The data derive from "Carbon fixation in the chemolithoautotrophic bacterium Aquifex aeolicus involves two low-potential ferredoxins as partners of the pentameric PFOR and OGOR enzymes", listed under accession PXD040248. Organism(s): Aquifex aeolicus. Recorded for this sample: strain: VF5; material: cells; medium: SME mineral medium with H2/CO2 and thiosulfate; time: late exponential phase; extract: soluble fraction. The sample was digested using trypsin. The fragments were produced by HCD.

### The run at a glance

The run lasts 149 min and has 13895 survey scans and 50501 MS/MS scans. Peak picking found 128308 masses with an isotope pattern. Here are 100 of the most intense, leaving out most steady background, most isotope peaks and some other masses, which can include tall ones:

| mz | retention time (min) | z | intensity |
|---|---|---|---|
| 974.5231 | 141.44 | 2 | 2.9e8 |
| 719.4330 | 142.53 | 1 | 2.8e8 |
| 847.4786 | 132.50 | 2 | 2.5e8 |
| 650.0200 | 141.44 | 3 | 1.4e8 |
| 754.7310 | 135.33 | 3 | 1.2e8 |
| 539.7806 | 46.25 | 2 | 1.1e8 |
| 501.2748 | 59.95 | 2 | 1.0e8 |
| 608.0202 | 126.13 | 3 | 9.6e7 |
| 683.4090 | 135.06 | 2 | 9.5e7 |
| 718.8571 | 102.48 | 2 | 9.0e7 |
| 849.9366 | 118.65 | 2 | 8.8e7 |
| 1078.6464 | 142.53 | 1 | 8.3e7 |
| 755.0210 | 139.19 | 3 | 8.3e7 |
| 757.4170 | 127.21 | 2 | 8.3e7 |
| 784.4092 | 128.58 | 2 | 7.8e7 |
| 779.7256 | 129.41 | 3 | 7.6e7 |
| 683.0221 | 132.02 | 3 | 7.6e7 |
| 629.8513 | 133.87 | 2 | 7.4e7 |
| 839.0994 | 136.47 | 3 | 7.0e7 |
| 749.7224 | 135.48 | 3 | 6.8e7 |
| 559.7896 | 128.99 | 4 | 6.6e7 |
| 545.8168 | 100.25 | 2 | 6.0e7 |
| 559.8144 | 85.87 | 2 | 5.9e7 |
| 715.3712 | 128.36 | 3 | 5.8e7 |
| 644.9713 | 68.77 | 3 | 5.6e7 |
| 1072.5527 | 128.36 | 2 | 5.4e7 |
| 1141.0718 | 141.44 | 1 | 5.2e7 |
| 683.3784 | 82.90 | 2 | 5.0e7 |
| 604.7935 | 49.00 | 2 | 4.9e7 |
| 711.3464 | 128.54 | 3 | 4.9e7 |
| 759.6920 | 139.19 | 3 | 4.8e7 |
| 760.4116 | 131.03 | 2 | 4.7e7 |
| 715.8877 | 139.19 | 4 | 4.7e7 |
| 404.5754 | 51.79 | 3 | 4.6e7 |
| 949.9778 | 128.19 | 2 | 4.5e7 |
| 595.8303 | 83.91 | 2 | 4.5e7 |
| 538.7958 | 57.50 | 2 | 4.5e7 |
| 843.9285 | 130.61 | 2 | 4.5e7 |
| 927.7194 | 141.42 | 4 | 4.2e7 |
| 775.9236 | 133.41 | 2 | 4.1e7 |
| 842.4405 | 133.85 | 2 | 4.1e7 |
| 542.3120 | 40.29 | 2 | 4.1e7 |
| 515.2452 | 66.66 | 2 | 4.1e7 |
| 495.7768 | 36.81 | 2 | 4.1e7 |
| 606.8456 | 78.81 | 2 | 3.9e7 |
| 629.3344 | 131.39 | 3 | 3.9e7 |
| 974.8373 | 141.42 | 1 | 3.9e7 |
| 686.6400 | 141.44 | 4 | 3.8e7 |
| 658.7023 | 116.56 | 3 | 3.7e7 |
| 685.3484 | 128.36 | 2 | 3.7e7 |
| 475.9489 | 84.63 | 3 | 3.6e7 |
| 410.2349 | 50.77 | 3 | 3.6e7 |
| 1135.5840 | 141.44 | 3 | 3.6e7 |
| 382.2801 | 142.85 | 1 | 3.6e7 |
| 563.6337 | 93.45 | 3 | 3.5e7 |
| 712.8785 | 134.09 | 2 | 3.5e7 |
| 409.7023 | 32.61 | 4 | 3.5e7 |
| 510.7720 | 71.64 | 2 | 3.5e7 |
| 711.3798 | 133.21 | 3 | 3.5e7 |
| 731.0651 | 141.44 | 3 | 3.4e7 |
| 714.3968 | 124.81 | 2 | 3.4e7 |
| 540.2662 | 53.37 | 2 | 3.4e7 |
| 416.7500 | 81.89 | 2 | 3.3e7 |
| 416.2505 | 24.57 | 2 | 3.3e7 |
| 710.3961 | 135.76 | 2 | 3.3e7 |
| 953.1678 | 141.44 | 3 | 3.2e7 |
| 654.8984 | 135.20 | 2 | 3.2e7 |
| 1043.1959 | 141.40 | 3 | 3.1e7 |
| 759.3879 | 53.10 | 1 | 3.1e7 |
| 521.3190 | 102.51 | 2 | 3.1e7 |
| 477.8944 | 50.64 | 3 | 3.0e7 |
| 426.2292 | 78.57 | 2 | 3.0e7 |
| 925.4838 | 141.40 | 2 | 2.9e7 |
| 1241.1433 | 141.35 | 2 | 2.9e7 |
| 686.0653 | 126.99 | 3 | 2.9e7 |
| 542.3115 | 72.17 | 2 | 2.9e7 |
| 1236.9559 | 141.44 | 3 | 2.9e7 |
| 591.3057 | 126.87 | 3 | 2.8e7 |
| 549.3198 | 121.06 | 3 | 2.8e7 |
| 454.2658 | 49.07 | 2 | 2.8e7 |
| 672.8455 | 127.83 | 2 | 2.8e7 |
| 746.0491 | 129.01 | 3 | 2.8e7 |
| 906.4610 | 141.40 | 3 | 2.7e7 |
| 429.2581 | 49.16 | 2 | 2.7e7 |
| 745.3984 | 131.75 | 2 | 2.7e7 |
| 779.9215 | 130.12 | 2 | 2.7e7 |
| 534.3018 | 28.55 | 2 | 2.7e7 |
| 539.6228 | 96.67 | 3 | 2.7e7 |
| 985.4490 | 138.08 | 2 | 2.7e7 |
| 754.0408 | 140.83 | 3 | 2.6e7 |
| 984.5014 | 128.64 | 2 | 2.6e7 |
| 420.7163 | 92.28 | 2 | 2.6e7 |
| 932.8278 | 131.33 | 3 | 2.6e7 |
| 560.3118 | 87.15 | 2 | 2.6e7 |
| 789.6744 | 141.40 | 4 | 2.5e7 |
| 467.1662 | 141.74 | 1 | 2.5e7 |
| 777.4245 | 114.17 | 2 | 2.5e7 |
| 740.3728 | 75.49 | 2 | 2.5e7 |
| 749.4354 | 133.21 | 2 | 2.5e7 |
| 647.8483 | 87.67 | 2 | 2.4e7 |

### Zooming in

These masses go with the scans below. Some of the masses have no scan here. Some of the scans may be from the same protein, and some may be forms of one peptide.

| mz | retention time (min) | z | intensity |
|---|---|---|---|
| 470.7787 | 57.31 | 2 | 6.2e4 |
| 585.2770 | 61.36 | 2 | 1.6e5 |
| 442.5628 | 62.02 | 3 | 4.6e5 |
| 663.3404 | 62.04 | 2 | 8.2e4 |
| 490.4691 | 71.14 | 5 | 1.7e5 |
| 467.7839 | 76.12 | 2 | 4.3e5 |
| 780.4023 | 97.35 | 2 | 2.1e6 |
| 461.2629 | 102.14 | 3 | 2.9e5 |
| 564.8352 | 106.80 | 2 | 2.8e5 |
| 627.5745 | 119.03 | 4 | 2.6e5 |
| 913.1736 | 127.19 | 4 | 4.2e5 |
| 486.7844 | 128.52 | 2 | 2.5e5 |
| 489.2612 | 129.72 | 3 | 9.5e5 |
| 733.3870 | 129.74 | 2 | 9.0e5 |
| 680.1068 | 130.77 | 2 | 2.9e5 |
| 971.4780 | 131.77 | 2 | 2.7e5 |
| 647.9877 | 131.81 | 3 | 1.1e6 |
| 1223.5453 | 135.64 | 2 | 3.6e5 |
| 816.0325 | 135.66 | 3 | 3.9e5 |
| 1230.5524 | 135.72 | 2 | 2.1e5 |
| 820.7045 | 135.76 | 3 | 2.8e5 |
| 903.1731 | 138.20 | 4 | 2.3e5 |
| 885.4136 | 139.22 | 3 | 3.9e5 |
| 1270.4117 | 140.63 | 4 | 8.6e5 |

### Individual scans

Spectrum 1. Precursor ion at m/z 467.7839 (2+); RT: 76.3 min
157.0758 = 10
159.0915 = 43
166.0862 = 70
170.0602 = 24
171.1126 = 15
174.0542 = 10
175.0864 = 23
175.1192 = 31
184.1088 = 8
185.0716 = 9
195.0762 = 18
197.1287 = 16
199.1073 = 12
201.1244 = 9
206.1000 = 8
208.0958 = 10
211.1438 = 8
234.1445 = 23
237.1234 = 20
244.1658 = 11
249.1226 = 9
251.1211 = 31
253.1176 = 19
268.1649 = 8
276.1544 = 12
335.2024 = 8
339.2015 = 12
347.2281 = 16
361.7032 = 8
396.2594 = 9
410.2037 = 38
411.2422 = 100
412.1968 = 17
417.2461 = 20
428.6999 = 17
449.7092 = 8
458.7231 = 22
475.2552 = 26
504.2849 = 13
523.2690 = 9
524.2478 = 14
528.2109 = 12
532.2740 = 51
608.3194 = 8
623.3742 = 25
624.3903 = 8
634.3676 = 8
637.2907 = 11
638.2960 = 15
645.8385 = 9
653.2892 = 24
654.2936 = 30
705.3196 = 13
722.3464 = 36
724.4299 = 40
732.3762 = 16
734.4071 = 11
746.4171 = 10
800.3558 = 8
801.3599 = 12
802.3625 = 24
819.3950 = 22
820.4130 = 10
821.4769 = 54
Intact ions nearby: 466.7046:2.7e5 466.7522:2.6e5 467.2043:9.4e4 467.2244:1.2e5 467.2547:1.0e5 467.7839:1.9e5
Peak assignments:
b2: 211.1438
y2: 234.1445
y3: 347.2281
y7++: 411.2422
b4: 475.2552
y5: 623.3742
y6: 724.4299
y7: 821.4769
Suggested sequence: IPTYLISK - 99%
From: Uncharacterized protein aq_983 (aq_983, O67109)

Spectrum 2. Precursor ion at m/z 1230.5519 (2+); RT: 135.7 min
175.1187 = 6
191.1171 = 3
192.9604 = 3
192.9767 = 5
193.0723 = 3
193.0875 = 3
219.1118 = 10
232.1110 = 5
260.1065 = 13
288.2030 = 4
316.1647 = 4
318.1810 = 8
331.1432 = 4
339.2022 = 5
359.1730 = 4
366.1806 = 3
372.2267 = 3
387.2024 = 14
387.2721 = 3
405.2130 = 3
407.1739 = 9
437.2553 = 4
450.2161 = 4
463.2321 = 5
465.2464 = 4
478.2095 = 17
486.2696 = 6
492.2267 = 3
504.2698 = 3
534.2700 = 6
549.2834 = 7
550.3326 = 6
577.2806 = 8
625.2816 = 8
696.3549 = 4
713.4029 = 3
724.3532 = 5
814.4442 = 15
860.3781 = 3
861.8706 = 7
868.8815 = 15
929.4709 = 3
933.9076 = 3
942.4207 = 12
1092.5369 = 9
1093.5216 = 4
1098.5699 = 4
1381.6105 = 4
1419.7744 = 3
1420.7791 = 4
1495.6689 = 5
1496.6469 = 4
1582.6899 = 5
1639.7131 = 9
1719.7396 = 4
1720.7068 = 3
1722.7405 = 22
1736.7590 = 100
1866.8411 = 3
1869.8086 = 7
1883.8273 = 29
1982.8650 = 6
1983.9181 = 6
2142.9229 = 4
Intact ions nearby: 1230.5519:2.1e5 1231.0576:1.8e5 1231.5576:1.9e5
Peak assignments: nothing assigned
Suggested sequence: unassigned

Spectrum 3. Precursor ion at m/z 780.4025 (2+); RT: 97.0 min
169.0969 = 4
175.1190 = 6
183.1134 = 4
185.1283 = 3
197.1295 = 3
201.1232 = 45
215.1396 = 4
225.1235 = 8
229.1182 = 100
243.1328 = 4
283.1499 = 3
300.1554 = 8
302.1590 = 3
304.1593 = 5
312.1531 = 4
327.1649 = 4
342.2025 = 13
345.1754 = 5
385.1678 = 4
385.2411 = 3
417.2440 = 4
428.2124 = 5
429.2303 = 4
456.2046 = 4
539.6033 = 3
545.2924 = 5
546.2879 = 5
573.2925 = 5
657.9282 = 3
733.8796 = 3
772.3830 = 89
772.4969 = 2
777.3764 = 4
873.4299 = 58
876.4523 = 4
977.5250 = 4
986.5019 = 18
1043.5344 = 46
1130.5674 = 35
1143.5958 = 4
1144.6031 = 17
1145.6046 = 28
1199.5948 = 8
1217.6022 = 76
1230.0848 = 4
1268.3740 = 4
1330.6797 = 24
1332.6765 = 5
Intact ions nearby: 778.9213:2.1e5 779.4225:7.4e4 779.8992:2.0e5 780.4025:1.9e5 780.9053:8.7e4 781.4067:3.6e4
Peak assignments: nothing assigned
Suggested sequence: none found
A peptide near this m/z would explain some peaks: VEISSGLTPEEIER (2+), giving y1 175.1190, b2 229.1182, y2 304.1593, b3 342.2025, y3 417.2440, y4 546.2879, y6 772.3830, y7 873.4299, y9 1043.5344, y10 1130.5674, y11 1217.6022, y12 1330.6797

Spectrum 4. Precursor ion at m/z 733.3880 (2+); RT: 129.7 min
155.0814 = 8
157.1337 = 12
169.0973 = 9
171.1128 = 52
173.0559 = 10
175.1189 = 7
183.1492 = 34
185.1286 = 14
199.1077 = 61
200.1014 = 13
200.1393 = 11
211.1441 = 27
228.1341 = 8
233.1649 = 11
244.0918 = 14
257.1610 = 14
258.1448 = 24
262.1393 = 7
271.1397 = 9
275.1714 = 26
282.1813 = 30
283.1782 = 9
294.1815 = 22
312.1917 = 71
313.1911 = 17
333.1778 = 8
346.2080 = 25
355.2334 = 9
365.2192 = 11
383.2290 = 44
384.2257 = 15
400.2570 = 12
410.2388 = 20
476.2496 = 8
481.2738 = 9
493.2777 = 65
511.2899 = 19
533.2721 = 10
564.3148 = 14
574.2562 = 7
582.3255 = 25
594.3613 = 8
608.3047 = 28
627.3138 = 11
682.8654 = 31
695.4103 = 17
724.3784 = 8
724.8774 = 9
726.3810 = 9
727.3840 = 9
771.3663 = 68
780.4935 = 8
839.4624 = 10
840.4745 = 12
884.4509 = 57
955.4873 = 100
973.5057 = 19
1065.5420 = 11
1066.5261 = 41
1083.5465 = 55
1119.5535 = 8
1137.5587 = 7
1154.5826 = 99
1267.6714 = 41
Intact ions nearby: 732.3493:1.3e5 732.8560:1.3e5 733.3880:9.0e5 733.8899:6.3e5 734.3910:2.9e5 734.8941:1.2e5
Peak assignments:
int LA-CO: 157.1337
a2: 171.1128
int PL-CO: 183.1492
int LA: 185.1286
b2: 199.1077
int AQ: 200.1014
int PL: 211.1441
y2-H2O: 257.1610
y2-NH3: 258.1448
int AQA: 271.1397
y2: 275.1714
int PLA: 282.1813
b3-H2O: 294.1815
b3: 312.1917
y3: 346.2080
a4: 355.2334
b4-H2O: 365.2192
b4: 383.2290
int LAQA: 384.2257
int PLAQ: 410.2388
y4-NH3: 476.2496
int PLAQA: 481.2738
y4: 493.2777
b5: 511.2899
y9-H2O++: 533.2721
b6-H2O: 564.3148
b6: 582.3255
int PLAQAI: 594.3613
y5: 608.3047
y12++: 682.8654
b7: 695.4103
p-H2O++: 724.3784
p-NH3++: 724.8774
y6: 771.3663
y7: 884.4509
y8: 955.4873
b9: 973.5057
y9-H2O: 1065.5420
y9-NH3: 1066.5261
y9: 1083.5465
y10-NH3: 1137.5587
y10: 1154.5826
y11: 1267.6714
Suggested sequence: TPLAQAIYDFAQK - 99%
From: Phosphoribosylformylglycinamidine synthase subunit PurQ (purQ, O67190)

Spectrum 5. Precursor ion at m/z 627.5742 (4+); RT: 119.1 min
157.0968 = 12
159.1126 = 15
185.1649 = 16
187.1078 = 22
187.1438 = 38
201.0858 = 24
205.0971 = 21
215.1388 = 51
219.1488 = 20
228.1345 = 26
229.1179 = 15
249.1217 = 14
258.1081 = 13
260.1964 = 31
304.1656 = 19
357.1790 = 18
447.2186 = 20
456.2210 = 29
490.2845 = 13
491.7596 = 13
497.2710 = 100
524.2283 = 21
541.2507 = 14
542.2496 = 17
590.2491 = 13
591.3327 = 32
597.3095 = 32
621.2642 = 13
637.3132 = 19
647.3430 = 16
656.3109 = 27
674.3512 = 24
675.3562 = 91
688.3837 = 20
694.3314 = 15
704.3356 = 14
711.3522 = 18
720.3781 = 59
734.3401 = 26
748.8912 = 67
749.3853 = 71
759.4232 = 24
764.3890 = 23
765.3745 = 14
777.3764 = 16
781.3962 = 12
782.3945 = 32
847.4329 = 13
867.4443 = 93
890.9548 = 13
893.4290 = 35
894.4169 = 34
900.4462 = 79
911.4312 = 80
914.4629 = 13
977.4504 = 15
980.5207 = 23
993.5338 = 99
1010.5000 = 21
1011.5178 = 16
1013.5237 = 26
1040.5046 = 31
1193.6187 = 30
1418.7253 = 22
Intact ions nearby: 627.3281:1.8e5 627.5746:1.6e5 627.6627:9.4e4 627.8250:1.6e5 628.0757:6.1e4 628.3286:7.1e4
Peak assignments: nothing assigned
Suggested sequence: no reliable match

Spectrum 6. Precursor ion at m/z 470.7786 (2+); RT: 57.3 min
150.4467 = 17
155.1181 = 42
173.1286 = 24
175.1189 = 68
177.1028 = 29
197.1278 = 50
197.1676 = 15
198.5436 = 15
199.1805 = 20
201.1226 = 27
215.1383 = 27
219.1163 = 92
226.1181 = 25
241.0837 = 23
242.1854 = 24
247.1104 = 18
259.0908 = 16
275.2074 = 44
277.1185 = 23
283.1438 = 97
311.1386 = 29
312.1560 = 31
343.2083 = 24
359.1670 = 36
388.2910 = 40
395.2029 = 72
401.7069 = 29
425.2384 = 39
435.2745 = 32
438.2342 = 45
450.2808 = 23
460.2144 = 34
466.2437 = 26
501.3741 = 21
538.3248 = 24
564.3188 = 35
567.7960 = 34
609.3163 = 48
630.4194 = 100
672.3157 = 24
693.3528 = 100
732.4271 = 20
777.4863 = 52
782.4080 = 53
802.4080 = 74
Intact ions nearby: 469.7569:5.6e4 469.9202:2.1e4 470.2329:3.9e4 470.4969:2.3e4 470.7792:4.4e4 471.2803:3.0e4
Peak assignments:
y2: 275.2074
a2: 283.1438
b2: 311.1386
y3: 388.2910
y4: 501.3741
y5: 630.4194
y6: 777.4863
Suggested sequence: YFEIIKK - 75% / YFEILKK - 25%
These differ only by I and L, which have the same mass.
From: Uncharacterized protein aq_983 (aq_983, O67109)

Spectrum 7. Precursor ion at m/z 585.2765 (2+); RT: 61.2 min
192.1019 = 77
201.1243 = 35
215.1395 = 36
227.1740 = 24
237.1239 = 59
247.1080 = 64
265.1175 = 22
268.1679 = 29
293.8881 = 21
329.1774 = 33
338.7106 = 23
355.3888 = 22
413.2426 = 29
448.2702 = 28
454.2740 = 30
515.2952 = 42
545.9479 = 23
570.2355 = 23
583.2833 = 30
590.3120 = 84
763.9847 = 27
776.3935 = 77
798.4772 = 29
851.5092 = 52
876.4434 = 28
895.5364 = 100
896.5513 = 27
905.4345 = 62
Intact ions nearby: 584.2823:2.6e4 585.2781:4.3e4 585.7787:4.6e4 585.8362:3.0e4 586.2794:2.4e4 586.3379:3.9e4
Peak assignments:
y2-NH3: 201.1243
a2: 237.1239
b2-H2O: 247.1080
b2: 265.1175
y3-H2O: 329.1774
y6: 590.3120
y7: 776.3935
y8: 905.4345
Suggested sequence: YTEWGSVEAK - 90%
From: Uncharacterized protein aq_983 (aq_983, O67109)

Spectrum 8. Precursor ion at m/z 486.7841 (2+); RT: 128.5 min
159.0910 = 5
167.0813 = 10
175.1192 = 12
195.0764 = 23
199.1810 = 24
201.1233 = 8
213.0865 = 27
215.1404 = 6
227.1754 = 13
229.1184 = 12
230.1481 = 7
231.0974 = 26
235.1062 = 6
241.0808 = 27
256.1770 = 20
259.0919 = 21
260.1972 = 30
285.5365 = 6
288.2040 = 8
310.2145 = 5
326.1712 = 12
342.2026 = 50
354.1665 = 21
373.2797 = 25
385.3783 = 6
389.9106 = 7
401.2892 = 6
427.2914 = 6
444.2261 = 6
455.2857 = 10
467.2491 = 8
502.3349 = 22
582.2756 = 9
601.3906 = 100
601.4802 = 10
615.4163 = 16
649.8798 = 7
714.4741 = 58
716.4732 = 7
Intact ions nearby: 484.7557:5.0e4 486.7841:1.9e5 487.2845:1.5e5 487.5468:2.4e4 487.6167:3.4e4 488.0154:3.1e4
Peak assignments:
int LL-CO: 199.1810
int LD-CO: 201.1233
int LL: 227.1754
int LD: 229.1184
a2: 231.0974
b2-H2O: 241.0808
b2: 259.0919
y2: 260.1972
int LLD: 342.2026
b3-H2O: 354.1665
y3: 373.2797
int LLDL: 455.2857
b4-H2O: 467.2491
b5-H2O: 582.2756
y5: 601.3906
y6: 714.4741
Suggested sequence: EELLDLLK - 98%
From: Uncharacterized protein aq_983 (aq_983, O67109)

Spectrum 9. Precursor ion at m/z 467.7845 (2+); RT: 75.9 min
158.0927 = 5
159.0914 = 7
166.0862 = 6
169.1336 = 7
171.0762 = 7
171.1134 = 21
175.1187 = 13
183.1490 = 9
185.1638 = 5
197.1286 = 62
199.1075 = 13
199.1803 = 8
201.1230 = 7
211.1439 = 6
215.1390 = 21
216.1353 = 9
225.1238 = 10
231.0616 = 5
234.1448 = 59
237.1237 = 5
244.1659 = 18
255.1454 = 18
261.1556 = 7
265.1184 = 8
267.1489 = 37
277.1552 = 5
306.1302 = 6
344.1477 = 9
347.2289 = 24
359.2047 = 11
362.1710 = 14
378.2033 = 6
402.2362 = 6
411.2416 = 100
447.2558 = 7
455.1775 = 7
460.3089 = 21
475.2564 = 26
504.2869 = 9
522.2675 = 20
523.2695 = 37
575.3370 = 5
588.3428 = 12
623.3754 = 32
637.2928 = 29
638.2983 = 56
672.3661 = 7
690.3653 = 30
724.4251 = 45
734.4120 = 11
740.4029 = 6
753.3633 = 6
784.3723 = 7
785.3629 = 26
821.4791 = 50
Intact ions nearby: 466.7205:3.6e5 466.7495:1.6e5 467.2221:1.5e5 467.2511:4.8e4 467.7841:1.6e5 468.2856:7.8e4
The same precursor as scan 1 and at about the same time. Shared peaks include scan 1's b2, b4, y2, y3, y5, y6, y7 and y7++.
Peak assignments:
a2: 183.1490
b2: 211.1439
y2-H2O: 216.1353
y2: 234.1448
y3: 347.2289
int PTY: 362.1710
int TYL: 378.2033
y7-H2O++: 402.2362
y7++: 411.2416
y4: 460.3089
b4: 475.2564
b5: 588.3428
y5: 623.3754
y6: 724.4251
y7: 821.4791
Suggested sequence: IPTYLISK - 99%
From: Uncharacterized protein aq_983 (aq_983, O67109)

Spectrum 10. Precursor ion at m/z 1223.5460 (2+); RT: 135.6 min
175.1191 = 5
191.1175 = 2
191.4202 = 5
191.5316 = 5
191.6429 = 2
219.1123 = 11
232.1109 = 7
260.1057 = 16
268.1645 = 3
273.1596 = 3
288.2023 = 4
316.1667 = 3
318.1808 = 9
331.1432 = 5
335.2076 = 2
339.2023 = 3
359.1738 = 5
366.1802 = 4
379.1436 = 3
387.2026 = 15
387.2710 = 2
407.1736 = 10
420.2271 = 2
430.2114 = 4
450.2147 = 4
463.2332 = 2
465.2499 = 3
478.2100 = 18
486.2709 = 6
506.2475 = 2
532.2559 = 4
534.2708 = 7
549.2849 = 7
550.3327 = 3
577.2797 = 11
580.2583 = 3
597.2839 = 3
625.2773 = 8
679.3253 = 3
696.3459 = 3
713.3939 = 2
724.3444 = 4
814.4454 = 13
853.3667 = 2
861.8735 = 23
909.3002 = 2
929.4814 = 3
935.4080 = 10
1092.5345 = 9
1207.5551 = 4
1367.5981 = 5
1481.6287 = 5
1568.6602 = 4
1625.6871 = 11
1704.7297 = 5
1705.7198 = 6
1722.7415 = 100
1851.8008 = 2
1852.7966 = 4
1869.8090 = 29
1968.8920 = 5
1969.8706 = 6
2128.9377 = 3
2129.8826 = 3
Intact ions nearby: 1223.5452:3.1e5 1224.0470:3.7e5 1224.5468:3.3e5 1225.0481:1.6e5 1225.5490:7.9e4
Peak assignments:
y1: 175.1191
a2: 191.1175
b2: 219.1123
int VC[Carbamidomethyl]-CO: 232.1109
int VC[Carbamidomethyl]: 260.1057
y2: 288.2023
b3: 318.1808
int AVC[Carbamidomethyl]: 331.1432
int VC[Carbamidomethyl]V: 359.1738
y3: 387.2710
int C[Carbamidomethyl]VF: 407.1736
int AVC[Carbamidomethyl]V: 430.2114
a4: 450.2147
b4: 478.2100
a5: 549.2849
y4: 550.3327
b5: 577.2797
y5: 713.3939
b6: 724.3444
y6: 814.4454
y14-NH3++: 853.3667
y14++: 861.8735
y7: 929.4814
y15++: 935.4080
y8: 1092.5345
y9: 1207.5551
y10: 1367.5981
y11: 1481.6287
y12: 1568.6602
y13: 1625.6871
y14-H2O: 1704.7297
y14-NH3: 1705.7198
y14: 1722.7415
y15-H2O: 1851.8008
y15-NH3: 1852.7966
y15: 1869.8090
y16: 1968.8920
Suggested sequence: FAVC[Carbamidomethyl]VFPGSNC[Carbamidomethyl]DYDTYYVIR - 99%
From: Phosphoribosylformylglycinamidine synthase subunit PurQ (purQ, O67190)

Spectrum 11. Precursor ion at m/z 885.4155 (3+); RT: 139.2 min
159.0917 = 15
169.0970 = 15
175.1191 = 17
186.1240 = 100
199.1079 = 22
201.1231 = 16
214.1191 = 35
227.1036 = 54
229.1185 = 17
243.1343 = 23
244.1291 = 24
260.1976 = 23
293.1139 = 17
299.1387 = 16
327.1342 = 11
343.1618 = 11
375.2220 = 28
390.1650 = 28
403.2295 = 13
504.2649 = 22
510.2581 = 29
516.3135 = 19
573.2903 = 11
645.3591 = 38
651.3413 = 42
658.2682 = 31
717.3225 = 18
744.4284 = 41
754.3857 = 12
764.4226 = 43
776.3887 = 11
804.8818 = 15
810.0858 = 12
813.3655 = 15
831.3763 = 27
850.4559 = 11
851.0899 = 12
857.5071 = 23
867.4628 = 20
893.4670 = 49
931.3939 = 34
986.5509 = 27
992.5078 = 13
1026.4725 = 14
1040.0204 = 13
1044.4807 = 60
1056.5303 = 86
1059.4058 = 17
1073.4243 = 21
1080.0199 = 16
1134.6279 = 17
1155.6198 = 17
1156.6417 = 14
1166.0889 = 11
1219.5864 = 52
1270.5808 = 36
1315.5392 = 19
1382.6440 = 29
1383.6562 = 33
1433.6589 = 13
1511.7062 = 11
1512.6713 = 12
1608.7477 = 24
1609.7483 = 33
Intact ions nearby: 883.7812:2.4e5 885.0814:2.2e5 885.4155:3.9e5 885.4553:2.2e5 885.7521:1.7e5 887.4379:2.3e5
Peak assignments:
a2: 186.1240
int PE-CO: 199.1079
int VE-CO: 201.1231
b2: 214.1191
int PE: 227.1036
int VE: 229.1185
int EL: 243.1343
int DK: 244.1291
y2: 260.1976
int EY: 293.1139
int YY-CO: 299.1387
int YY: 327.1342
b3: 343.1618
y3: 375.2220
int PEY: 390.1650
y4: 504.2649
y5: 651.3413
b12++: 717.3225
y6: 764.4226
y12++: 804.8818
y7: 893.4670
b8: 931.3939
b9-H2O: 1026.4725
b9: 1044.4807
y8: 1056.5303
y9: 1219.5864
b11: 1270.5808
y10: 1382.6440
y10 iso1: 1383.6562
b12: 1433.6589
y11: 1511.7062
y12: 1608.7477
y12 iso1: 1609.7483
Suggested sequence: NVEEDKSELPEYYYELFEDLK isolated at M+2 - 99%
From: Uncharacterized protein aq_983 (aq_983, O67109)

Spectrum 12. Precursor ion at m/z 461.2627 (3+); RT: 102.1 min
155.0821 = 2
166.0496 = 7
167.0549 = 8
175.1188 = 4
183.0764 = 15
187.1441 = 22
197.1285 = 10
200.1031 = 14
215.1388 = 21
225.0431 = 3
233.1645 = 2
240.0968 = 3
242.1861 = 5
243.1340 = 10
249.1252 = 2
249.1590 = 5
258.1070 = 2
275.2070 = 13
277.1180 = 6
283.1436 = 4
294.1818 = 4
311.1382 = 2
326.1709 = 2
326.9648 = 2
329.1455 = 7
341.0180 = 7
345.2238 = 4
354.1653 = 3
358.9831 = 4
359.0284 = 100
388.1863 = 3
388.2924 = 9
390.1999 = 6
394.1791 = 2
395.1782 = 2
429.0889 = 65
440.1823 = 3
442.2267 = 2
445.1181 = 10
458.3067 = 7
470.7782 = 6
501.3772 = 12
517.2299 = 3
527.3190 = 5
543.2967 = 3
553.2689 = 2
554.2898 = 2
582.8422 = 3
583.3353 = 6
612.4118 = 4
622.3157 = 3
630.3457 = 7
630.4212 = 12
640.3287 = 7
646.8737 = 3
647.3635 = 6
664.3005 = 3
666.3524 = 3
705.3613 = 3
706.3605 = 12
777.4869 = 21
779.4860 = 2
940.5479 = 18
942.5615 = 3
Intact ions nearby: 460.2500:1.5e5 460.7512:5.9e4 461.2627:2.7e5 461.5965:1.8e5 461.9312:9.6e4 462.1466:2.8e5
Peak assignments:
b2-NH3: 183.0764
b2: 200.1031
y2: 275.2070
b3-H2O: 311.1382
b3: 329.1455
y3: 388.2924
int FEI: 390.1999
int YFE: 440.1823
b4: 442.2267
y7++: 470.7782
y4: 501.3772
y8++: 527.3190
int ELYF: 553.2689
y9-H2O++: 582.8422
y9-NH3++: 583.3353
y5-H2O: 612.4118
y5: 630.4212
y10-H2O++: 646.8737
y10-NH3++: 647.3635
y6: 777.4869
y7: 940.5479
Suggested sequence: AQELYFEILKK - 99%
From: Uncharacterized protein aq_983 (aq_983, O67109)

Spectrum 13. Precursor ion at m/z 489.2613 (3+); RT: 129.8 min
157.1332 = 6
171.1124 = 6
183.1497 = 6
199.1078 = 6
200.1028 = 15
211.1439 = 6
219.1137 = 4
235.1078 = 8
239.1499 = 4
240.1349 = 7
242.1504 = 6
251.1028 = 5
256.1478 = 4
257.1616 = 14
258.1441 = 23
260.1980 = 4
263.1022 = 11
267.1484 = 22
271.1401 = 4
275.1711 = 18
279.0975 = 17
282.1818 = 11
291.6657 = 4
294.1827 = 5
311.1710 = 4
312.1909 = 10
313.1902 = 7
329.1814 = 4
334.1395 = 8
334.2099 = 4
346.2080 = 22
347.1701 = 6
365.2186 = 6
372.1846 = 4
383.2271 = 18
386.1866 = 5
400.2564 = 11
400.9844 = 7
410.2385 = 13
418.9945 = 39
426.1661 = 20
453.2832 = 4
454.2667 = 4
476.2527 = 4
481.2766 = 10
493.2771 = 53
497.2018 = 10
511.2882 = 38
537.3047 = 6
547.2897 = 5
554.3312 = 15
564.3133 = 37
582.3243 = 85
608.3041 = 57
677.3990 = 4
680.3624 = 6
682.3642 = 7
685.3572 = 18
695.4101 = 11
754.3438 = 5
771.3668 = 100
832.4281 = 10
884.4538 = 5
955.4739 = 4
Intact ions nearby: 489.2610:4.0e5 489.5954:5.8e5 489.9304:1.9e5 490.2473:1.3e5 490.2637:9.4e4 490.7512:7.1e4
The same neutral mass as scan 4, at another charge and at about the same time. Recurring here: that scan's b6, b7, y2, y3, y4, y5, y6 and y7.
Peak assignments:
a2: 171.1124
int PL-CO: 183.1497
b2: 199.1078
int AQ: 200.1028
int PL: 211.1439
int FA: 219.1137
int DF-CO: 235.1078
int YD-CO: 251.1028
y2-H2O: 257.1616
y2-NH3: 258.1441
int DF: 263.1022
int AQA: 271.1401
y2: 275.1711
int YD: 279.0975
int PLA: 282.1818
b3-H2O: 294.1827
b3: 312.1909
y3-NH3: 329.1814
int DFA: 334.1395
y3: 346.2080
int FAQ: 347.1701
b4-H2O: 365.2186
b4: 383.2271
y6++: 386.1866
int PLAQ: 410.2385
int YDF: 426.1661
y4-NH3: 476.2527
int PLAQA: 481.2766
y4: 493.2771
int YDFA: 497.2018
b5: 511.2882
a6: 554.3312
b6-H2O: 564.3133
b6: 582.3243
y5: 608.3041
b7-H2O: 677.3990
b7: 695.4101
y6-NH3: 754.3438
y6: 771.3668
y7: 884.4538
Suggested sequence: TPLAQAIYDFAQK - 99%
From: Phosphoribosylformylglycinamidine synthase subunit PurQ (purQ, O67190)

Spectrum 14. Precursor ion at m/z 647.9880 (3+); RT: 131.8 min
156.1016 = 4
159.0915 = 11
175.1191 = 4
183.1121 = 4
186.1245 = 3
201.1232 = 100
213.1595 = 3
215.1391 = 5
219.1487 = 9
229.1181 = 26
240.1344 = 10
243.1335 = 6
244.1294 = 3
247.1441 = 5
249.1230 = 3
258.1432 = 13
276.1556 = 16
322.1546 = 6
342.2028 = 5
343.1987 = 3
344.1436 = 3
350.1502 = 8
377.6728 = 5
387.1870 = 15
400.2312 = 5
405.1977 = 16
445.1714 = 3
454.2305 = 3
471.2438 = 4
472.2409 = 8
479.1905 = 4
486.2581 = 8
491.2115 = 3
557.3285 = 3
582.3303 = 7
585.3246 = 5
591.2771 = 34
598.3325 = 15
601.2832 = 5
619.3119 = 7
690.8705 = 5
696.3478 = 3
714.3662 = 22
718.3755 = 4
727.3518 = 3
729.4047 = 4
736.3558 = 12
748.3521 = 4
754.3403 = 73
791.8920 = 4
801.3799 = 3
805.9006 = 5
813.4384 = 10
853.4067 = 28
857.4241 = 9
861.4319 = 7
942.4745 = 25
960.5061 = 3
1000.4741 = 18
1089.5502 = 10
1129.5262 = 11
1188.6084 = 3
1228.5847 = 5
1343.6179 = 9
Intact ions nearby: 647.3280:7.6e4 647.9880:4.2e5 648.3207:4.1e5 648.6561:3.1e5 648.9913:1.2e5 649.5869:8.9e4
Peak assignments:
W immonium: 159.0915
a2: 201.1232
int LE-CO: 215.1391
int FV-CO: 219.1487
b2: 229.1181
int LE: 243.1335
int KD: 244.1294
int FV: 247.1441
y2-H2O: 258.1432
y2: 276.1556
int YW-CO: 322.1546
b3: 342.2028
int KDV: 343.1987
int DVE: 344.1436
int YW: 350.1502
y5++: 377.6728
y3-H2O: 387.1870
y3: 405.1977
int WEE: 445.1714
b4: 471.2438
int EKDV: 472.2409
int YWE: 479.1905
int LEKD: 486.2581
int DVEF: 491.2115
y4: 591.2771
b6-H2O: 696.3478
b6: 714.3662
y11-H2O++: 727.3518
y11++: 736.3558
y5: 754.3403
b7: 813.4384
y6: 853.4067
y13++: 857.4241
b8: 942.4745
y7: 1000.4741
b9: 1089.5502
y8: 1129.5262
b10: 1188.6084
y9: 1228.5847
y10: 1343.6179
Suggested sequence: DILEKDVEFVYWEEK - 99%
From: Phosphoribosylformylglycinamidine synthase subunit PurQ (purQ, O67190)

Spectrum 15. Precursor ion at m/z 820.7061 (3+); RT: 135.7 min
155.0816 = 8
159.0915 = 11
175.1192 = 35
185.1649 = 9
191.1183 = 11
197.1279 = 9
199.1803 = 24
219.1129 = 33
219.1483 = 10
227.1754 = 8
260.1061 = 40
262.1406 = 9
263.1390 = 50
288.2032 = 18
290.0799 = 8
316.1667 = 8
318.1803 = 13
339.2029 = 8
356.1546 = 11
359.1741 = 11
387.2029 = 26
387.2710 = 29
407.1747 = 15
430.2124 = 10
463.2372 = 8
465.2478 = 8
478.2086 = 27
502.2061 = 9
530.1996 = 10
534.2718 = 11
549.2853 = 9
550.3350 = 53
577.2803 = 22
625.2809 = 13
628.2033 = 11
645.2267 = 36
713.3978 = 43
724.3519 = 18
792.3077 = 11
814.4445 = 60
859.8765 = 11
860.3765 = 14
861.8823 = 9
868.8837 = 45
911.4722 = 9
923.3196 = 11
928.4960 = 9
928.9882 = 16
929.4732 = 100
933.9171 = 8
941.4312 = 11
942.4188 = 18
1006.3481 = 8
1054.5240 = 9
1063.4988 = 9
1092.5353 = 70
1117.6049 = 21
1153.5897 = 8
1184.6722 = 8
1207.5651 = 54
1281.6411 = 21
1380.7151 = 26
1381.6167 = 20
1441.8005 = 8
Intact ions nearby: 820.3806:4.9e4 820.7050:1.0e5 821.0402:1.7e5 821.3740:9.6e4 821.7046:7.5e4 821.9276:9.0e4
Relative to scan 10, this peptide measures about 14.02 Da heavier. Recurring here: scan 10's y2, y3, y4, y5, y6, y7, y8 and y9. Shifted by that mass, divided by the ion's charge: scan 10's y10 to 1381.6167, y14++ to 868.8837, y15++ to 942.4188.
Peak assignments:
int PG: 155.0816
y1: 175.1192
a2: 191.1183
b2: 219.1129
int VC[Carbamidomethyl]: 260.1061
int YV: 263.1390
y2: 288.2032
int C[Propionamide]D: 290.0799
b3: 318.1803
int PGSN: 356.1546
int VC[Carbamidomethyl]V: 359.1741
y3: 387.2710
int C[Carbamidomethyl]VF: 407.1747
int AVC[Carbamidomethyl]V: 430.2124
b4: 478.2086
int PGSNC[Propionamide]: 530.1996
a5: 549.2853
y4: 550.3350
b5: 577.2803
int PGSNC[Propionamide]D: 645.2267
y5: 713.3978
b6: 724.3519
y6: 814.4445
y14-H2O++: 859.8765
y14-NH3++: 860.3765
y14++: 868.8837
y7: 929.4732
y15++: 942.4188
y8: 1092.5353
y9: 1207.5651
y10: 1381.6167
Suggested sequence: FAVC[Carbamidomethyl]VFPGSNC[Propionamide]DYDTYYVIR - 90%
From: Phosphoribosylformylglycinamidine synthase subunit PurQ (purQ, O67190)

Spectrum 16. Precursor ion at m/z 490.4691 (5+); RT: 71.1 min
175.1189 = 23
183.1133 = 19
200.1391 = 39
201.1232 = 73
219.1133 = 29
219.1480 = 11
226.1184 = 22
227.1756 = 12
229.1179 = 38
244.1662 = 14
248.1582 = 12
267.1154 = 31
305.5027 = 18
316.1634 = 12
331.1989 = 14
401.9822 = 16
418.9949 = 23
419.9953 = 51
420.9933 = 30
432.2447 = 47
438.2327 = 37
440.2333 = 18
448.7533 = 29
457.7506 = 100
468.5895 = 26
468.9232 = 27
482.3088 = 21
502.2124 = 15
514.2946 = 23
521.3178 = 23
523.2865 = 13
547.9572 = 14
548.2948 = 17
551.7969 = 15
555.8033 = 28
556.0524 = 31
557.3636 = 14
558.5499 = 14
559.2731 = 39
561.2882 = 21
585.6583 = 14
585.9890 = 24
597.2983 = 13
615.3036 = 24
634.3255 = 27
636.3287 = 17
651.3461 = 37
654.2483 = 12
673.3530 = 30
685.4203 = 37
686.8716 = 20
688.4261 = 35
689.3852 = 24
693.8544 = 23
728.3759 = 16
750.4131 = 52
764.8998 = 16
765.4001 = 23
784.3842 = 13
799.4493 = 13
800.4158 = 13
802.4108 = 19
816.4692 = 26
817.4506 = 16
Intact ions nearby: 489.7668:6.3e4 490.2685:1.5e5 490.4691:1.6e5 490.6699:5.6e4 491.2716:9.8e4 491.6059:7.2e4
Peak assignments:
a2: 200.1391
y2: 248.1582
y8+++: 305.5027
y4: 432.2447
y8-H2O++: 448.7533
y8++: 457.7506
int KEED: 502.2124
y9++: 514.2946
y14+++: 547.9572
y14+++ iso1: 548.2948
y5: 561.2882
y15+++: 585.6583
y15+++ iso1: 585.9890
y11++: 636.3287
y6: 689.3852
y13++: 764.8998
y13++ iso1: 765.4001
y7-NH3: 800.4158
y7: 817.4506
Suggested sequence: NLNHTILIKEEDIPQKEPSTK isolated at M+1 - 98%
From: Uncharacterized protein aq_983 (aq_983, O67109)

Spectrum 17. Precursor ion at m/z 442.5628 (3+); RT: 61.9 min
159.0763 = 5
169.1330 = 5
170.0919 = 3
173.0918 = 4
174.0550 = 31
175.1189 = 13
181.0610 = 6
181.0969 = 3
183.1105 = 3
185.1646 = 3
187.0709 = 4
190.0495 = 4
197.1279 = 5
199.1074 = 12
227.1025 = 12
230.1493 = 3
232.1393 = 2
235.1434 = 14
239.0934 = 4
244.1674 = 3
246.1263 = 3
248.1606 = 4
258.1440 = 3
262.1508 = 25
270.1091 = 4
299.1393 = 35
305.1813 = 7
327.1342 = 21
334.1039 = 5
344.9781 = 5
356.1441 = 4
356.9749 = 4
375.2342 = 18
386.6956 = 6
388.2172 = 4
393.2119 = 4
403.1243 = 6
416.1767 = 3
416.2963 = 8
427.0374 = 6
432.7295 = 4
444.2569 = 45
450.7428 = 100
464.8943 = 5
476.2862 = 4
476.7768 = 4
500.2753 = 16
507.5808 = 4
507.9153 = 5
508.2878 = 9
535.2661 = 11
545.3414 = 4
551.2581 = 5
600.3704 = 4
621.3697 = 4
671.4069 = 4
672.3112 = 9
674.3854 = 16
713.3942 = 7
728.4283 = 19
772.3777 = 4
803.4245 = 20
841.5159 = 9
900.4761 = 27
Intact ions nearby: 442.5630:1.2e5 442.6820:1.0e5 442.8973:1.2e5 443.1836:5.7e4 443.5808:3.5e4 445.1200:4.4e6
Peak assignments:
a2: 299.1393
b2: 327.1342
int PEE: 356.1441
y6-H2O++: 393.2119
y3: 416.2963
y7++: 450.7428
y8++: 500.2753
y4: 545.3414
y5: 674.3854
y6: 803.4245
y7: 900.4761
Suggested sequence: YYVPEEELRK - 99%
From: Phosphoribosylformylglycinamidine synthase subunit PurQ (purQ, O67190)

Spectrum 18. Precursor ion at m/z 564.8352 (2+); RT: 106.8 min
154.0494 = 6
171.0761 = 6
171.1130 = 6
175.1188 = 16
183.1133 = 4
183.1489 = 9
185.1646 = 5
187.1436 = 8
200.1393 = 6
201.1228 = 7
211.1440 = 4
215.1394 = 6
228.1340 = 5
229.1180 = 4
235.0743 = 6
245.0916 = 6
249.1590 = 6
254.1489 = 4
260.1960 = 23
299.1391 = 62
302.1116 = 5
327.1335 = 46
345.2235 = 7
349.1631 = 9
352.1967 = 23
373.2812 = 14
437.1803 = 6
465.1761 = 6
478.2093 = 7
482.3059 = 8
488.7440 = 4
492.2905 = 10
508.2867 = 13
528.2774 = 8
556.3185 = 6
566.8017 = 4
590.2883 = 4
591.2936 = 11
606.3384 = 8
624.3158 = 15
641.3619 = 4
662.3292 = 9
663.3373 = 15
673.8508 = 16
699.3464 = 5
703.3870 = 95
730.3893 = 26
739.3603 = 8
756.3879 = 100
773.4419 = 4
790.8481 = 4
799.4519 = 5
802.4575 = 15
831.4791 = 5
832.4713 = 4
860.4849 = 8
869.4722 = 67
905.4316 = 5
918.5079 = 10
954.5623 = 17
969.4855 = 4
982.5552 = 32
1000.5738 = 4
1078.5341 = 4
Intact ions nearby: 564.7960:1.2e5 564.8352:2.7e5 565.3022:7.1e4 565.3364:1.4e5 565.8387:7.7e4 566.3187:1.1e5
Peak assignments:
y2: 260.1960
y3: 373.2812
b4: 528.2774
p-NH3++: 556.3185
b5: 641.3619
b6-NH3: 739.3603
b6: 756.3879
b7: 869.4722
a8: 954.5623
b8: 982.5552
Suggested sequence: REELLDLLK - 98%
From: Uncharacterized protein aq_983 (aq_983, O67109)

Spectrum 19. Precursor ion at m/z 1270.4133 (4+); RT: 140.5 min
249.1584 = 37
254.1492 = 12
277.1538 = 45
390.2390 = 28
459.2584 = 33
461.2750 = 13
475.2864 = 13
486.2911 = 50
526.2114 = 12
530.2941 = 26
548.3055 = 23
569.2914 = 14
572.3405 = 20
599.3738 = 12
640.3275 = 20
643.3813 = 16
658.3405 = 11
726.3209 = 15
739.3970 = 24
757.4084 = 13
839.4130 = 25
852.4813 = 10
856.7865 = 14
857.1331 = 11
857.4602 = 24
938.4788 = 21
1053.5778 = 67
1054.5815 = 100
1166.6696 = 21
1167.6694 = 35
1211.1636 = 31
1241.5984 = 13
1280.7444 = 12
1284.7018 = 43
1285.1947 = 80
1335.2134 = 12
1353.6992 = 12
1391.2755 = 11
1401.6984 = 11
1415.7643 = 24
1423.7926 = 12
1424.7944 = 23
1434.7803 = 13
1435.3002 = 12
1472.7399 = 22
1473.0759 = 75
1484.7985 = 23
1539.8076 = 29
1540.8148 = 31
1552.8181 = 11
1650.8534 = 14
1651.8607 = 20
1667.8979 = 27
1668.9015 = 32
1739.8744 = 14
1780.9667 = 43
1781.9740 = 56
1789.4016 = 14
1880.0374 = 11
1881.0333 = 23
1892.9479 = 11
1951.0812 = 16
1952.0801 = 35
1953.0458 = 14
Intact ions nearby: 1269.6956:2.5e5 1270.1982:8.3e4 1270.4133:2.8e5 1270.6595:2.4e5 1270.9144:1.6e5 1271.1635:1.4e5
Peak assignments: nothing assigned
Suggested sequence: no confident match

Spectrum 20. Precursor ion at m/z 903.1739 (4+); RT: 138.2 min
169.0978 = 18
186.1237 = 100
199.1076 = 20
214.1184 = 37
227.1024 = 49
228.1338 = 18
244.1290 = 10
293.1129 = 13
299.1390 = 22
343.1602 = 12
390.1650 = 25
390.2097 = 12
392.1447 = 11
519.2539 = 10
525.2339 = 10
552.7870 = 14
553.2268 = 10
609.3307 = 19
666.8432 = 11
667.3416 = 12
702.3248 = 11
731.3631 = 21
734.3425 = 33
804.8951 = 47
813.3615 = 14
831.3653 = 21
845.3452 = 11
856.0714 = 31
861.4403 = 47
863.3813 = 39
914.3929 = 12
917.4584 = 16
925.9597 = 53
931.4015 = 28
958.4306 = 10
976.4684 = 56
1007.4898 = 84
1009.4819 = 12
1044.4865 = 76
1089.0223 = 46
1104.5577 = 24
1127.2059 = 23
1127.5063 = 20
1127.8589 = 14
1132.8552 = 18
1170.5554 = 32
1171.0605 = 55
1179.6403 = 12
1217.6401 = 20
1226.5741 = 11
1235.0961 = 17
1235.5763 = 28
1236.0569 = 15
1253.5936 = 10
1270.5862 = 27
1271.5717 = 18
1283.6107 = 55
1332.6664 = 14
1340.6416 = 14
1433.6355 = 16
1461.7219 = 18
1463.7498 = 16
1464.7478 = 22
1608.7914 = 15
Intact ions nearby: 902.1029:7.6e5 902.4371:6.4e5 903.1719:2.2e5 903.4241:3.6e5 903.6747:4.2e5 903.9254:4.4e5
Peak assignments:
a2: 186.1237
int PE-CO: 199.1076
b2: 214.1184
int PE: 227.1024
int DK: 244.1290
int EY: 293.1129
b3: 343.1602
int PEY: 390.1650
y3: 390.2097
int FED: 392.1447
y4: 519.2539
y9++: 552.7870
int PEYY: 553.2268
y10++: 609.3307
y11++: 666.8432
y11++ iso1: 667.3416
y12++: 731.3631
y6: 734.3425
y13++: 804.8951
y20+++: 856.0714
y14++: 861.4403
y7: 863.3813
y15-NH3++: 917.4584
y15++: 925.9597
b8: 931.4015
y8: 976.4684
y16++: 1007.4898
b9: 1044.4865
y17++: 1089.0223
y9: 1104.5577
y27+++: 1132.8552
y18++: 1170.5554
y18++ iso1: 1171.0605
y10: 1217.6401
y19-NH3++: 1226.5741
y19++: 1235.0961
b11: 1270.5862
y20++: 1283.6107
y11: 1332.6664
b12: 1433.6355
y12: 1461.7219
y13: 1608.7914
Suggested sequence: NVEEDKSELPEYYYELFEDLKLESQESQR - 99%
From: Uncharacterized protein aq_983 (aq_983, O67109)

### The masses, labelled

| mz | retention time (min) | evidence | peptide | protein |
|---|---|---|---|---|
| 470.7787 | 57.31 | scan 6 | YFEIIKK (I or L uncertain) | aq_983 |
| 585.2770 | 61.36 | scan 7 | YTEWGSVEAK | aq_983 |
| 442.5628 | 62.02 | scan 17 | YYVPEEELRK | purQ |
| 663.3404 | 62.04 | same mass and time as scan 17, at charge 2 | YYVPEEELRK | purQ |
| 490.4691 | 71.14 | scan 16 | NLNHTILIKEEDIPQKEPSTK isolated at M+1 | aq_983 |
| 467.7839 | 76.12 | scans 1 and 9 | IPTYLISK | aq_983 |
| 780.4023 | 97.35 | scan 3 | no label | - |
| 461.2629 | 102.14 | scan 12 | AQELYFEILKK | aq_983 |
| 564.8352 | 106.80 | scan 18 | REELLDLLK | aq_983 |
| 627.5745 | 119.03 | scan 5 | no label | - |
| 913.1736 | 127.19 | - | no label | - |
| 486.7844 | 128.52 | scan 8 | EELLDLLK | aq_983 |
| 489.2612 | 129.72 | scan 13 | TPLAQAIYDFAQK | purQ |
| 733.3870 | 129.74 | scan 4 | TPLAQAIYDFAQK | purQ |
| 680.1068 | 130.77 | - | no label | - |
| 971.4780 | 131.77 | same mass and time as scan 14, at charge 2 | DILEKDVEFVYWEEK | purQ |
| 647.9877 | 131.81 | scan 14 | DILEKDVEFVYWEEK | purQ |
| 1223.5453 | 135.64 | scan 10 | FAVC[Carbamidomethyl]VFPGSNC[Carbamidomethyl]DYDTYYVIR | purQ |
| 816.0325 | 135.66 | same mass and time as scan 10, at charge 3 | FAVC[Carbamidomethyl]VFPGSNC[Carbamidomethyl]DYDTYYVIR | purQ |
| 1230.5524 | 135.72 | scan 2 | no label | - |
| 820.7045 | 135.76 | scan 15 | FAVC[Carbamidomethyl]VFPGSNC[Propionamide]DYDTYYVIR | purQ |
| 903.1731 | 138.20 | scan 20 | NVEEDKSELPEYYYELFEDLKLESQESQR | aq_983 |
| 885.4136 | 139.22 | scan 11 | NVEEDKSELPEYYYELFEDLK isolated at M+2 | aq_983 |
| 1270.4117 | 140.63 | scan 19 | no label | - |

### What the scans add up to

- Scans 1, 6, 7, 8, 9, 11, 12, 16, 18 and 20: 9 peptides of Uncharacterized protein aq_983 (aq_983, O67109). These scans cover residues 65-102, 179-218 and 259-268 of its 292 residues.
- Scans 4, 10, 13, 14, 15 and 17: 4 peptides of Phosphoribosylformylglycinamidine synthase subunit PurQ (purQ, O67190). These scans cover residues 3-37, 66-78 and 147-156 of its 227 residues.